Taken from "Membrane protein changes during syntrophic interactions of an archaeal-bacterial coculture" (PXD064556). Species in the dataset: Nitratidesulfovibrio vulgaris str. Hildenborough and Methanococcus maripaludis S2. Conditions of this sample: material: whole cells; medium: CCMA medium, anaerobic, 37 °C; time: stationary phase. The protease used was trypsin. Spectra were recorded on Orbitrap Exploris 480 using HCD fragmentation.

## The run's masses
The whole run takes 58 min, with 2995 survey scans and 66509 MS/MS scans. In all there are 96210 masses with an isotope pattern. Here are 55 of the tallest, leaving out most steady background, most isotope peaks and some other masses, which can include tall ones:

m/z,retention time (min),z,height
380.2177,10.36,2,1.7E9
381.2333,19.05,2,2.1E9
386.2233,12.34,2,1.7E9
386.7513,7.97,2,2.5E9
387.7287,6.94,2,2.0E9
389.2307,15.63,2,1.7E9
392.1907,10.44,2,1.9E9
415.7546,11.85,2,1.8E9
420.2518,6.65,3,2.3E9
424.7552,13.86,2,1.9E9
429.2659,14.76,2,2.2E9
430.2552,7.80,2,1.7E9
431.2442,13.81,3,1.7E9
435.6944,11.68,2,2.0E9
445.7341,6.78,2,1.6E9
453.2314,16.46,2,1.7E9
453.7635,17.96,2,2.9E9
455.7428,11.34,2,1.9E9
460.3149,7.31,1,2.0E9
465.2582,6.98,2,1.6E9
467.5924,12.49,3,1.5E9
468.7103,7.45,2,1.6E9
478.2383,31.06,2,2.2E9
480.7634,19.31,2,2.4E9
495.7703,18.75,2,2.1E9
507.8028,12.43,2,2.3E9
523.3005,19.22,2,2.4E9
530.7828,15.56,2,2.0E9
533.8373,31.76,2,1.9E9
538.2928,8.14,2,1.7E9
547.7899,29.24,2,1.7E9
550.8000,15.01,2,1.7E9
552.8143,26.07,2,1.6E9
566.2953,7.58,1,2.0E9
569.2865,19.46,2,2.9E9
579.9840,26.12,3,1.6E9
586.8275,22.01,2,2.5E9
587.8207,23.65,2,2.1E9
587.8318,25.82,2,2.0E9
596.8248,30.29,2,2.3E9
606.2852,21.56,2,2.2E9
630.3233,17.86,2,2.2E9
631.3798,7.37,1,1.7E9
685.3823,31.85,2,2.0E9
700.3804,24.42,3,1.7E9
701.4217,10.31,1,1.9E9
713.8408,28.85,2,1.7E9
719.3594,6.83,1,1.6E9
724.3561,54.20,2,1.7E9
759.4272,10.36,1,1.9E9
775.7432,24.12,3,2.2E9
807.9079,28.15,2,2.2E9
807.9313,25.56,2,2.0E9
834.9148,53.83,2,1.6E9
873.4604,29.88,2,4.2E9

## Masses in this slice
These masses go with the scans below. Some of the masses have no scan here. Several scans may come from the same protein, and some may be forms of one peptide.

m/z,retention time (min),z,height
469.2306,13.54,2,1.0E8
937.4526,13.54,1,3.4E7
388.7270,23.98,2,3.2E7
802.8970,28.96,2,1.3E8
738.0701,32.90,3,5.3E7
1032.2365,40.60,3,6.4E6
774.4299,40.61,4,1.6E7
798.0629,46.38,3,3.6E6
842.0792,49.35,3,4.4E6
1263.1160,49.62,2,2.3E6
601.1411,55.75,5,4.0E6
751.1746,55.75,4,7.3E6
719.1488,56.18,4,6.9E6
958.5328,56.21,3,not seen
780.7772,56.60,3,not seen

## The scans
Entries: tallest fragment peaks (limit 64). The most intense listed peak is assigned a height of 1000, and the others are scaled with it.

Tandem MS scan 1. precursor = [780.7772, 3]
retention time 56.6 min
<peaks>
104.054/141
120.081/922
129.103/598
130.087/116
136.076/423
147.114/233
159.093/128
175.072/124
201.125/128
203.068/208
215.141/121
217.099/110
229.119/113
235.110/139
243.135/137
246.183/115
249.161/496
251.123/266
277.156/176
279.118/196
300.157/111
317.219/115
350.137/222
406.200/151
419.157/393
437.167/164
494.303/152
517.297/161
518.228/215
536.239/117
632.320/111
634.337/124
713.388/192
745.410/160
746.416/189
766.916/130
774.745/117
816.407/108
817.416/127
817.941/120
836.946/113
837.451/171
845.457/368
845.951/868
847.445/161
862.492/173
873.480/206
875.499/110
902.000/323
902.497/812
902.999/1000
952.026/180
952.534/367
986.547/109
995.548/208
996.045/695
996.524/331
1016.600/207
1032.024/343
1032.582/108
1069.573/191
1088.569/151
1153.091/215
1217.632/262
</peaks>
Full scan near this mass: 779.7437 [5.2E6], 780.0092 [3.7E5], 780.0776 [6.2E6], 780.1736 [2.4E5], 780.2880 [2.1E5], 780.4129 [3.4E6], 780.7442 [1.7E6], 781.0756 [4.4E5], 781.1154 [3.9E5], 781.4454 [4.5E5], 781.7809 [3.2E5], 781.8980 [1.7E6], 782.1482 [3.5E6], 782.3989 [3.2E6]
Sequence: YIELVTTVEYLIGLVTEEKK
Conf.: fairly confident
Labelled peaks: 129.103 [y1-H2O] | 130.087 [y1-NH3] | 136.076 [Imm-Y] | 147.114 [y1] | 249.161 [a2] | 277.156 [b2] | 406.200 [b3] | 634.337 [y5] | 902.999 [y16-NH3++] | 1016.600 [y9] | 1032.582 [y18++]
Further peaks fit a co-eluting peptide: SDFSVIGTWKDDIKIDAEAVK, charge 3, m/z 779.74; its peaks: 203.068 [b2] | 246.183 [y2] | 317.219 [y3] | 350.137 [b3] | 437.167 [b4] | 517.297 [y5] | 536.239 [b5] | 745.410 [y7]

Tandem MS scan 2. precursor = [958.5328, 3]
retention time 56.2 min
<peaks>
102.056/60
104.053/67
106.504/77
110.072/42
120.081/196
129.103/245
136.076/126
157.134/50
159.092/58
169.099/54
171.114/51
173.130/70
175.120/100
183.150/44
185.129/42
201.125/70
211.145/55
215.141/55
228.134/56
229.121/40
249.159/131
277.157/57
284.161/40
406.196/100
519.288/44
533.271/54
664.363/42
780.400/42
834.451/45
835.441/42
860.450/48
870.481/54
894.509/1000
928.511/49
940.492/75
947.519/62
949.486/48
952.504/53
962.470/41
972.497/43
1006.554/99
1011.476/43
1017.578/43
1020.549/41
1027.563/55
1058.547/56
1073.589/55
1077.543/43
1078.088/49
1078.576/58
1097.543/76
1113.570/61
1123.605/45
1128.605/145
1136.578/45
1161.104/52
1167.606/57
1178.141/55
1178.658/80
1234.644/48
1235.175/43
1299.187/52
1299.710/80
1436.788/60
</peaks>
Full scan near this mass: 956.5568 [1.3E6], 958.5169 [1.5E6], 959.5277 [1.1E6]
Relative to scan 1, this peptide measures about 533.27 Da heavier. Recurring here: that scan's b2 and b3. Shifted by that mass, divided by the ion's charge: that scan's y5 to 1167.606 (y9 here), y18++ to 1299.187 (y22++ here).
Sequence: YIELVTTVEYLIGLVTEEKKETFR
Conf.: fairly confident
Labelled peaks: 102.056 [Imm-E] | 120.081 [Imm-F] | 136.076 [Imm-Y] | 175.120 [y1] | 249.159 [a2] | 277.157 [b2] | 406.196 [b3] | 519.288 [b4] | 952.504 [prec-H2O+++] | 1027.563 [y17++] | 1078.088 [y18++] | 1128.605 [y19++] | 1167.606 [y9] | 1178.141 [y20++] | 1299.187 [y22++] | 1436.788 [y12]

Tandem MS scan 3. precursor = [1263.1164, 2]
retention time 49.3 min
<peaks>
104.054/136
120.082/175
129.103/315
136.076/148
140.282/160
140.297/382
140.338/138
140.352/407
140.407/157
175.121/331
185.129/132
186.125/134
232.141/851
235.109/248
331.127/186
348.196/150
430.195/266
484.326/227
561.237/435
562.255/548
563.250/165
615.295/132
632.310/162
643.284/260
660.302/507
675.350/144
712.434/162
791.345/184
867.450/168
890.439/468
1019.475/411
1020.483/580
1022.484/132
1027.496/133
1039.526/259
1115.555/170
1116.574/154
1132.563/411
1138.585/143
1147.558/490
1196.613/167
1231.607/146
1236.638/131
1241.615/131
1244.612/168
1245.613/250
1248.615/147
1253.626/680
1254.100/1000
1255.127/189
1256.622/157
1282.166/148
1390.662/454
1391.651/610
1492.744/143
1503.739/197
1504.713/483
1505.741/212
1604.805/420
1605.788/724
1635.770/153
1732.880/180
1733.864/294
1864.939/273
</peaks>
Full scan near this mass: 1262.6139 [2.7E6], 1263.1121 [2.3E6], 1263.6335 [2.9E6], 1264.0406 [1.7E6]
Sequence: MVSENVMKTIEEIESQISQDGR picked at isotope +2
Conf.: confident
Labelled peaks: 104.054 [Imm-M] | 175.121 [y1] | 232.141 [y2] | 331.127 [SEN internal] | 430.195 [VSEN internal] | 561.237 [b5] | 562.255 [y5] | 632.310 [a6] | 643.284 [b6-NH3] | 660.302 [b6] | 675.350 [y6] | 791.345 [b7] | 890.439 [y8] | 1019.475 [y9] | 1020.483 [b9] | 1115.555 [b10-H2O] | 1132.563 [y10] | 1244.612 [b11-H2O] | 1245.613 [b11-H2O 13C] | 1390.662 [y12] | 1391.651 [b12] | 1503.739 [y13] | 1504.713 [b13] | 1604.805 [y14] | 1732.880 [y15]

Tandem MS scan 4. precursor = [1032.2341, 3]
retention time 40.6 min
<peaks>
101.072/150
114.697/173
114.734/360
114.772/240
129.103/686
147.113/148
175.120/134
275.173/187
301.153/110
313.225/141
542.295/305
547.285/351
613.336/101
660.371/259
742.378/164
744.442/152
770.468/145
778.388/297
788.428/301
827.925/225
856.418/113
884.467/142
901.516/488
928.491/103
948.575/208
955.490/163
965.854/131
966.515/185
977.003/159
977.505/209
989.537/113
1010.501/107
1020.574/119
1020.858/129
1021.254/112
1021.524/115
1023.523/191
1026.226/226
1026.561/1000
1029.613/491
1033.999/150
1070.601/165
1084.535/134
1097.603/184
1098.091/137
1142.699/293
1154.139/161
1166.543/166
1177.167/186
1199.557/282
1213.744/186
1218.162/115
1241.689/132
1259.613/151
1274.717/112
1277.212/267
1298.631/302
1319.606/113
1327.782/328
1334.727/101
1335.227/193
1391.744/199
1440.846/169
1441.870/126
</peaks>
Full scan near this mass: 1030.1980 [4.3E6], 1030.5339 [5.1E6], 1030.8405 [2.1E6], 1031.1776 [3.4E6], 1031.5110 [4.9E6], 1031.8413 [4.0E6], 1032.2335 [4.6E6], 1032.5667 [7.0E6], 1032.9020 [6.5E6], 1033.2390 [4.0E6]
Sequence: KALNDAENVEDVKEVLNAIKLQIGSQGAK
Conf.: confident
Labelled peaks: 101.072 [Imm-Q] | 129.103 [y1-H2O] | 147.113 [y1] | 275.173 [y3] | 313.225 [b3] | 542.295 [b5] | 547.285 [y6] | 613.336 [b6] | 660.371 [y7] | 742.378 [b7] | 770.468 [y15++] | 778.388 [b14++] | 788.428 [y8] | 827.925 [b15++] | 856.418 [b8] | 884.467 [b16++] | 901.516 [y9] | 948.575 [y18++] | 955.490 [b9] | 965.854 [y27+++] | 977.003 [b18++] | 977.505 [b18++ 13C] | 989.537 [y28+++] | 1026.226 [prec-H2O+++] | 1026.561 [prec-NH3+++] | 1029.613 [y10] | 1070.601 [y20++] | 1084.535 [b10] | 1097.603 [b20++] | 1142.699 [y11] | 1154.139 [b21++] | 1177.167 [y22++] | 1199.557 [b11] | 1213.744 [y12] | 1218.162 [b22++] | 1241.689 [y23++] | 1274.717 [b23++] | 1277.212 [y24++] | 1298.631 [b12] | 1327.782 [y13] | 1334.727 [y25++] | 1335.227 [y25++ 13C] | 1391.744 [y26++] | 1440.846 [y14]

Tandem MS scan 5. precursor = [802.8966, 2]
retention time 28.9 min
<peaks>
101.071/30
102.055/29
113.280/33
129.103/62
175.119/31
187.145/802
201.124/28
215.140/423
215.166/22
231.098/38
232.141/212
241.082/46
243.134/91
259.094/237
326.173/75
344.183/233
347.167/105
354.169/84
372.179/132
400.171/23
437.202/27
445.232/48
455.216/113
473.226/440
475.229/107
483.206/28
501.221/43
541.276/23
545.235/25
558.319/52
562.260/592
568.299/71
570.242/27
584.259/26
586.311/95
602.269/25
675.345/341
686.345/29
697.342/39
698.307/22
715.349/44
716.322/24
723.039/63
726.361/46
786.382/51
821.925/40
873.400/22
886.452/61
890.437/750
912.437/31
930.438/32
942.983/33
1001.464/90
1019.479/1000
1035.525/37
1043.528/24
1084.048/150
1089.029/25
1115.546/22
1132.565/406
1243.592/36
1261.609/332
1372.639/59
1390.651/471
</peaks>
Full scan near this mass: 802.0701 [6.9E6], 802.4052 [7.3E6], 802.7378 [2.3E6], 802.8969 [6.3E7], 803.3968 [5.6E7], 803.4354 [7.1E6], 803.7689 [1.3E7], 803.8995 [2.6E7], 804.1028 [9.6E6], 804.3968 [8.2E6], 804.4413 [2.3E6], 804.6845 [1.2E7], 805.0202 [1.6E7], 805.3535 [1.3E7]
Sequence: TIEEIESQISQDGR
Conf.: confident
Labelled peaks: 101.071 [Imm-Q] | 102.055 [Imm-E] | 175.119 [y1] | 187.145 [a2] | 201.124 [IS internal] | 215.140 [b2] | 231.098 [EE-CO internal] | 232.141 [y2] | 241.082 [EE-H2O internal] | 243.134 [IE internal] | 259.094 [EE internal] | 326.173 [b3-H2O] | 344.183 [b3] | 347.167 [y3] | 354.169 [IEE-H2O internal] | 372.179 [IEE internal] | 445.232 [a4] | 455.216 [b4-H2O] | 473.226 [b4] | 475.229 [y4] | 501.221 [EEIE internal] | 545.235 [y5-NH3] | 558.319 [a5] | 562.260 [y5] | 568.299 [b5-H2O] | 586.311 [b5] | 675.345 [y6] | 697.342 [b6-H2O] | 715.349 [b6] | 786.382 [y7-NH3] | 890.437 [y8] | 912.437 [b8-H2O] | 930.438 [b8] | 1001.464 [y9-H2O] | 1019.479 [y9] | 1043.528 [b9] | 1115.546 [y10-NH3] | 1132.565 [y10] | 1243.592 [y11-H2O] | 1261.609 [y11] | 1372.639 [y12-H2O] | 1390.651 [y12]

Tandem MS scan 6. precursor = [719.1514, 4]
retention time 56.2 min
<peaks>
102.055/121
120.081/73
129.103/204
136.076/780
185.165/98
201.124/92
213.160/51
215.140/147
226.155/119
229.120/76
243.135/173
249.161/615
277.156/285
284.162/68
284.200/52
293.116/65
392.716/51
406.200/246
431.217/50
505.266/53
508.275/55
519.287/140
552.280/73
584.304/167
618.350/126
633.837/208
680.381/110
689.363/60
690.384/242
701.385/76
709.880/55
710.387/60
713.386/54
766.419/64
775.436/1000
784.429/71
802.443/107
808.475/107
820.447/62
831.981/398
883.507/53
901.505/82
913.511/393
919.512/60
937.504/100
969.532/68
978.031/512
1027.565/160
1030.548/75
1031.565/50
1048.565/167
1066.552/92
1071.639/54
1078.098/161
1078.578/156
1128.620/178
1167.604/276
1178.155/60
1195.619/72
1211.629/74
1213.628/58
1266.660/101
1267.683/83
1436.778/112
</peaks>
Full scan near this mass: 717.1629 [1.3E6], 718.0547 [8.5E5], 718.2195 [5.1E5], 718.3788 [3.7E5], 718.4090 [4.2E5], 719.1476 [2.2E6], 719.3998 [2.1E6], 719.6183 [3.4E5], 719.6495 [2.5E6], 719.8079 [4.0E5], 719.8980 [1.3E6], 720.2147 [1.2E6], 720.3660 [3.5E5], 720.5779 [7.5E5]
Same neutral mass as scan 2, at another charge and at about the same time. The peaks in common include that scan's b3, b4, y9, y12, y17++, y18++, y19++ and y20++.
Sequence: YIELVTTVEYLIGLVTEEKKETFR
Conf.: confident
Labelled peaks: 102.055 [Imm-E] | 120.081 [Imm-F] | 136.076 [Imm-Y] | 185.165 [LV-CO internal] | 201.124 [VT internal] | 213.160 [LV internal] | 215.140 [IE-CO internal] | 229.120 [VE internal] | 243.135 [IE internal] | 249.161 [a2] | 277.156 [b2] | 284.200 [LIG internal] | 293.116 [EY internal] | 406.200 [b3] | 431.217 [TTVE internal] | 505.266 [VEYL internal] | 519.287 [b4] | 552.280 [y4] | 584.304 [y9++] | 618.350 [b5] | 633.837 [y10++] | 680.381 [y5] | 690.384 [y11++] | 701.385 [b6-H2O] | 709.880 [y12-H2O++] | 710.387 [y12-NH3++] | 766.419 [y13-H2O++] | 775.436 [y13++] | 802.443 [b7-H2O] | 808.475 [y6] | 820.447 [b7] | 831.981 [y14++] | 901.505 [b8-H2O] | 913.511 [y15++] | 919.512 [b8] | 937.504 [y7] | 969.532 [y16-NH3++] | 978.031 [y16++] | 1027.565 [y17++] | 1030.548 [b9-H2O] | 1048.565 [b9] | 1066.552 [y8] | 1078.098 [y18++] | 1128.620 [y19++] | 1167.604 [y9] | 1178.155 [y20++] | 1211.629 [b10] | 1266.660 [y10] | 1267.683 [b22-H2O++] | 1436.778 [y12]

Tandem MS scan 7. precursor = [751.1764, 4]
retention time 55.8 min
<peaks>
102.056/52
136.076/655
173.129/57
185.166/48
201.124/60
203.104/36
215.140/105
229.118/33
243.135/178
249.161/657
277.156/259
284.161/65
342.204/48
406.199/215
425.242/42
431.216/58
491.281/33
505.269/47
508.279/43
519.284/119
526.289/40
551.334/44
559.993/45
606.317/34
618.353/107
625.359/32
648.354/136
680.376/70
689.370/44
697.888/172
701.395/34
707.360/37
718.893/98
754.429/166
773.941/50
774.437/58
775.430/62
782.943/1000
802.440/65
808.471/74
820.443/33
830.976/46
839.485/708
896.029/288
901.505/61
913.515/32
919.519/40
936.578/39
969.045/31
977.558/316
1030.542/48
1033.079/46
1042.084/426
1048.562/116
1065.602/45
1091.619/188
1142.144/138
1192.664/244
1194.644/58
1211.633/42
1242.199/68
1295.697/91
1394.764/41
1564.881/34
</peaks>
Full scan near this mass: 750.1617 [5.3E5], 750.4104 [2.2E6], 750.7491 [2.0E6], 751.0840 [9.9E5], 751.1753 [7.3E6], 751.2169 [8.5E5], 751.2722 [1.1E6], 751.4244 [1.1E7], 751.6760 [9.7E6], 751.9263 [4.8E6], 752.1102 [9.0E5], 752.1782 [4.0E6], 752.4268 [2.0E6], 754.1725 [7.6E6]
Compared with scan 2, this peptide measures about 128.10 Da heavier. The peaks in common include that scan's b2, b3 and b4. Moved by the same mass, divided by the ion's charge: scan 2's y9 to 1295.697 (y10 here), y12 to 1564.881 (y13 here), y17++ to 1091.619 (y18++ here), y18++ to 1142.144 (y19++ here), y19++ to 1192.664 (y20++ here).
Sequence: YIELVTTVEYLIGLVTEEKKETFRK
Conf.: confident
Labelled peaks: 102.056 [Imm-E] | 136.076 [Imm-Y] | 173.129 [VT-CO internal] | 201.124 [VT internal] | 203.104 [TT internal] | 215.140 [IE-CO internal] | 229.118 [VE internal] | 243.135 [IE internal] | 249.161 [a2] | 277.156 [b2] | 342.204 [ELV internal] | 406.199 [b3] | 431.216 [TTVE internal] | 505.269 [VEYL internal] | 519.284 [b4] | 551.334 [y4] | 559.993 [y14+++] | 618.353 [b5] | 648.354 [y10++] | 680.376 [y5] | 689.370 [y11-NH3++] | 697.888 [y11++] | 701.395 [b6-H2O] | 754.429 [y12++] | 773.941 [y13-H2O++] | 774.437 [y13-NH3++] | 782.943 [y13++] | 802.440 [b7-H2O] | 808.471 [y6] | 820.443 [b7] | 830.976 [y14-NH3++] | 839.485 [y14++] | 896.029 [y15++] | 901.505 [b8-H2O] | 919.519 [b8] | 936.578 [y7] | 969.045 [y16-NH3++] | 977.558 [y16++] | 1030.542 [b9-H2O] | 1033.079 [y17-H2O++] | 1042.084 [y17++] | 1048.562 [b9] | 1065.602 [y8] | 1091.619 [y18++] | 1142.144 [y19++] | 1192.664 [y20++] | 1194.644 [y9] | 1211.633 [b10] | 1242.199 [y21++] | 1295.697 [y10] | 1394.764 [y11] | 1564.881 [y13]

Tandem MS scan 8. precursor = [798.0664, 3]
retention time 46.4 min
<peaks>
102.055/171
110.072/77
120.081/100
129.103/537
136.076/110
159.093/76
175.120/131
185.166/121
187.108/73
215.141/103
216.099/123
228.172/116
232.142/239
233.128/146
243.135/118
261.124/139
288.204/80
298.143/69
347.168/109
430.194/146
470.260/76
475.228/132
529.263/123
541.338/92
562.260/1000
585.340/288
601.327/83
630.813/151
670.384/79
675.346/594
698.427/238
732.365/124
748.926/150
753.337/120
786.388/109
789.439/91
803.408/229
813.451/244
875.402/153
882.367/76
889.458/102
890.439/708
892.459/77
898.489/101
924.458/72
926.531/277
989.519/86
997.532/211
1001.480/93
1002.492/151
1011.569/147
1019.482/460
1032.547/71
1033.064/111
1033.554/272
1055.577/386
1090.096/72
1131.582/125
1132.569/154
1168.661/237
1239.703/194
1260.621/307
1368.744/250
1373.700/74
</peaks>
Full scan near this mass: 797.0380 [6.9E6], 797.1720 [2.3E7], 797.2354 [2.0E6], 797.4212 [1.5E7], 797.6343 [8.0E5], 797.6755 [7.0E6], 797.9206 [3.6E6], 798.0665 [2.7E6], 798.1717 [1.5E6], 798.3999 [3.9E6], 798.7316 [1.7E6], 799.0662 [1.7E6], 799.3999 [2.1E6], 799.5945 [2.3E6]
Against scan 5, this peptide measures about 787.40 Da heavier. Recurring here: scan 5's y2, y3, y4, y5, y6, y8, y9 and y10. Moved by the same mass: scan 5's b3 to 1131.582 (b10 here), b4 to 1260.621 (b11 here), b5 to 1373.700 (b12 here).
Sequence: VSENVMKTIEEIESQISQDGR
Conf.: confident
Labelled peaks: 102.055 [Imm-E] | 175.120 [y1] | 187.108 [b2] | 215.141 [TI internal] | 216.099 [SQ internal] | 232.142 [y2] | 243.135 [IE internal] | 298.143 [b3-H2O] | 347.168 [y3] | 430.194 [b4] | 475.228 [y4] | 529.263 [b5] | 562.260 [y5] | 630.813 [b11++] | 675.346 [y6] | 803.408 [y7] | 889.458 [b8] | 890.439 [y8] | 1001.480 [y9-H2O] | 1019.482 [y9] | 1131.582 [b10] | 1132.569 [y10] | 1260.621 [b11] | 1373.700 [b12]

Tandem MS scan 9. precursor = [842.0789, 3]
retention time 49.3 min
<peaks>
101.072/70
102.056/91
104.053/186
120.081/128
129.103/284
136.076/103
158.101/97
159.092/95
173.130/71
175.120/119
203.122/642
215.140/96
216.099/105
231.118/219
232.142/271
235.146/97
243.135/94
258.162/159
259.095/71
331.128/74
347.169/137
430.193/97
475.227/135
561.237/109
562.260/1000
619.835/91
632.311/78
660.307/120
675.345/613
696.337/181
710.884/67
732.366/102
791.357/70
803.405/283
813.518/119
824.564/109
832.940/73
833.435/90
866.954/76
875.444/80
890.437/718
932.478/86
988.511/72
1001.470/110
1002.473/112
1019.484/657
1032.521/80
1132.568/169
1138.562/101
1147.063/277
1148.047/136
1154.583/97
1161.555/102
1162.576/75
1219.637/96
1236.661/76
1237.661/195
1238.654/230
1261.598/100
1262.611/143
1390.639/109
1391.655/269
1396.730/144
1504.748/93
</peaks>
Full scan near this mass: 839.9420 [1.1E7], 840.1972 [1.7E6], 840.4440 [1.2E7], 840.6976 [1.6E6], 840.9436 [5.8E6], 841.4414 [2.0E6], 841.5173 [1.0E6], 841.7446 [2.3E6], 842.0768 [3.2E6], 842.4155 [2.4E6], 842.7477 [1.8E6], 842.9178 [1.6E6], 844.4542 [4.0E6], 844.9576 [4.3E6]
Sequence: MVSENVMKTIEEIESQISQDGR picked at isotope +1
Conf.: confident
Labelled peaks: 101.072 [Imm-Q] | 102.056 [Imm-E] | 104.053 [Imm-M] | 175.120 [y1] | 203.122 [a2] | 215.140 [TI internal] | 216.099 [SQ internal] | 231.118 [b2] | 232.142 [y2] | 243.135 [IE internal] | 259.095 [EE internal] | 331.128 [SEN internal] | 347.169 [y3] | 430.193 [VSEN internal] | 475.227 [y4] | 561.237 [b5] | 562.260 [y5] | 632.311 [a6] | 660.307 [b6] | 675.345 [y6] | 696.337 [b12++] | 791.357 [b7] | 803.405 [y7] | 866.954 [y15++] | 890.437 [y8] | 932.478 [y16++] | 1001.470 [y9-H2O] | 1002.473 [b9-H2O] | 1019.484 [y9] | 1132.568 [y10] | 1138.562 [y20-NH3++] | 1147.063 [y20++] | 1261.598 [y11] | 1262.611 [b11] | 1390.639 [y12] | 1391.655 [b12] | 1504.748 [b13]

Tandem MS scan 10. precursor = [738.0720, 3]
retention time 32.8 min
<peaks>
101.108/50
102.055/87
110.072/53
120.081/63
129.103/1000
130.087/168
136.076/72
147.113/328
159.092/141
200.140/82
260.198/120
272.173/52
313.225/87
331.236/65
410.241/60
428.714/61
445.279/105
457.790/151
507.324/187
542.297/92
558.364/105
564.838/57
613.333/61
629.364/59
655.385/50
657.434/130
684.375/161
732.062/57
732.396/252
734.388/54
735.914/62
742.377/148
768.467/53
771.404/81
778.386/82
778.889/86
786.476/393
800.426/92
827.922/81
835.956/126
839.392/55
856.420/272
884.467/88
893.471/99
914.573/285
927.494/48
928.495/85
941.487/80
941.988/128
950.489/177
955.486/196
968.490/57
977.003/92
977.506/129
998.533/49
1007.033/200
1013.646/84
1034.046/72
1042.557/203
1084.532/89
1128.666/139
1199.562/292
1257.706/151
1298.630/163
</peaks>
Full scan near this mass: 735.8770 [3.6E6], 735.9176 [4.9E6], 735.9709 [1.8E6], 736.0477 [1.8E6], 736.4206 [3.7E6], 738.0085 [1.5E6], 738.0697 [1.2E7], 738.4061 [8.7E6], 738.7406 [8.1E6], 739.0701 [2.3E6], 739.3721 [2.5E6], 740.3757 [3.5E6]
Against scan 4, the neutral mass is about 882.49 Da lighter. Recurring here: that scan's b10, b11, b12, b14++, b15++, b16++, b18++ and y1. Moved by the same mass, divided by the ion's charge: scan 4's y14 to 558.364 (y5 here), y18++ to 507.324 (y9++ here), y20++ to 629.364 (y11++ here), y22++ to 735.914 (y13++ here), y24++ to 835.956 (y15++ here).
Sequence: KALNDAENVEDVKEVLNAIK
Conf.: confident
Labelled peaks: 101.108 [a1] | 102.055 [Imm-E] | 129.103 [y1-H2O] | 130.087 [y1-NH3] | 147.113 [y1] | 200.140 [b2] | 260.198 [y2] | 313.225 [b3] | 331.236 [y3] | 410.241 [b4-NH3] | 428.714 [b8++] | 445.279 [y4] | 457.790 [y8++] | 507.324 [y9++] | 542.297 [b5] | 558.364 [y5] | 564.838 [y10++] | 613.333 [b6] | 629.364 [y11++] | 657.434 [y6] | 732.062 [prec-H2O+++] | 732.396 [prec-NH3+++] | 735.914 [y13++] | 742.377 [b7] | 768.467 [y7-H2O] | 778.386 [b14++] | 778.889 [b14++ 13C] | 786.476 [y7] | 827.922 [b15++] | 835.956 [y15++] | 839.392 [b8-NH3] | 856.420 [b8] | 884.467 [b16++] | 893.471 [y16++] | 914.573 [y8] | 927.494 [a9] | 941.487 [b17++] | 941.988 [b17++ 13C] | 950.489 [y17++] | 955.486 [b9] | 968.490 [b18-NH3++] | 977.003 [b18++] | 977.506 [b18++ 13C] | 1007.033 [y18++] | 1013.646 [y9] | 1034.046 [y19-NH3++] | 1042.557 [y19++] | 1084.532 [b10] | 1128.666 [y10] | 1199.562 [b11] | 1257.706 [y11] | 1298.630 [b12]

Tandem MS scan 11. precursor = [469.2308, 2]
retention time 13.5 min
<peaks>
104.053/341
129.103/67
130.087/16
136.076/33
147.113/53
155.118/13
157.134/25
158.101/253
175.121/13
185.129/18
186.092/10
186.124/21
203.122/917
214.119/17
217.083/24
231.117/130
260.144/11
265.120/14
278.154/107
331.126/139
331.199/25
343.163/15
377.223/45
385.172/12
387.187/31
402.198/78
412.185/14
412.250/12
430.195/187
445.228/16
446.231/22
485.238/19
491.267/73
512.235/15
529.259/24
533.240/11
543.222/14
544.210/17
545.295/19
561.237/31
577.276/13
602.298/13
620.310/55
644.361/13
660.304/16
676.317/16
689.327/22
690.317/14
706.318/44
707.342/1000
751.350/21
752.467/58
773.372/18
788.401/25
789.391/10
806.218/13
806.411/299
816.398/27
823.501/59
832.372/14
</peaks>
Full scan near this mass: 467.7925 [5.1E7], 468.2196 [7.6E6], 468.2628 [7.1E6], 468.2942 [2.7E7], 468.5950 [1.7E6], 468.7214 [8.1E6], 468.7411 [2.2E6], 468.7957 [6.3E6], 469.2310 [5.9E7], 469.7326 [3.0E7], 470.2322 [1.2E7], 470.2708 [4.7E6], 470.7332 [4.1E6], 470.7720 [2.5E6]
Sequence: MVSENVMK
Conf.: confident
Labelled peaks: 104.053 [Imm-M] | 129.103 [y1-H2O] | 130.087 [y1-NH3] | 147.113 [y1] | 186.124 [NV-CO internal] | 203.122 [a2] | 214.119 [NV internal] | 217.083 [SE internal] | 231.117 [b2] | 260.144 [y2-H2O] | 278.154 [y2] | 331.126 [SEN internal] | 343.163 [ENV internal] | 377.223 [y3] | 430.195 [VSEN internal] | 491.267 [y4] | 533.240 [a5] | 543.222 [b5-H2O] | 544.210 [b5-NH3] | 561.237 [b5] | 602.298 [y5-H2O] | 620.310 [y5] | 660.304 [b6] | 689.327 [y6-H2O] | 690.317 [y6-NH3] | 707.342 [y6] | 788.401 [y7-H2O] | 789.391 [y7-NH3] | 806.411 [y7]

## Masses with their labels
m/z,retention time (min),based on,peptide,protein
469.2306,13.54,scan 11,MVSENVMK,Conserved hypothetical archaeal protein (Q6LWW8)
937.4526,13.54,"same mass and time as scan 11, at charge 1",MVSENVMK,Conserved hypothetical archaeal protein (Q6LWW8)
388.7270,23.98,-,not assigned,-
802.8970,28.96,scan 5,TIEEIESQISQDGR,Conserved hypothetical archaeal protein (Q6LWW8)
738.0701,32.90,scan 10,KALNDAENVEDVKEVLNAIK,Conserved hypothetical archaeal protein (Q6LWW8)
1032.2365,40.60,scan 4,KALNDAENVEDVKEVLNAIKLQIGSQGAK,Conserved hypothetical archaeal protein (Q6LWW8)
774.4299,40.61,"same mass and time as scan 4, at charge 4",KALNDAENVEDVKEVLNAIKLQIGSQGAK,Conserved hypothetical archaeal protein (Q6LWW8)
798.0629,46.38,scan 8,VSENVMKTIEEIESQISQDGR,Conserved hypothetical archaeal protein (Q6LWW8)
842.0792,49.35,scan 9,MVSENVMKTIEEIESQISQDGR picked at isotope +1,Conserved hypothetical archaeal protein (Q6LWW8)
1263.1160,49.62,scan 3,MVSENVMKTIEEIESQISQDGR picked at isotope +2,Conserved hypothetical archaeal protein (Q6LWW8)
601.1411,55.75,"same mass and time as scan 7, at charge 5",YIELVTTVEYLIGLVTEEKKETFRK,Conserved hypothetical archaeal protein (Q6LWW8)
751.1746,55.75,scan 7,YIELVTTVEYLIGLVTEEKKETFRK,Conserved hypothetical archaeal protein (Q6LWW8)
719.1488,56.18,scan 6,YIELVTTVEYLIGLVTEEKKETFR,Conserved hypothetical archaeal protein (Q6LWW8)
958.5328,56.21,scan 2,YIELVTTVEYLIGLVTEEKKETFR,Conserved hypothetical archaeal protein (Q6LWW8)
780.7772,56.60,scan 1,YIELVTTVEYLIGLVTEEKK,Conserved hypothetical archaeal protein (Q6LWW8)

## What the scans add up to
- Scans 1, 2, 3, 4, 5, 6, 7, 8, 9, 10 and 11: 9 peptides of Conserved hypothetical archaeal protein (MMP1586, Q6LWW8, Methanococcus maripaludis). These scans cover residues 1-75 of its 80 residues.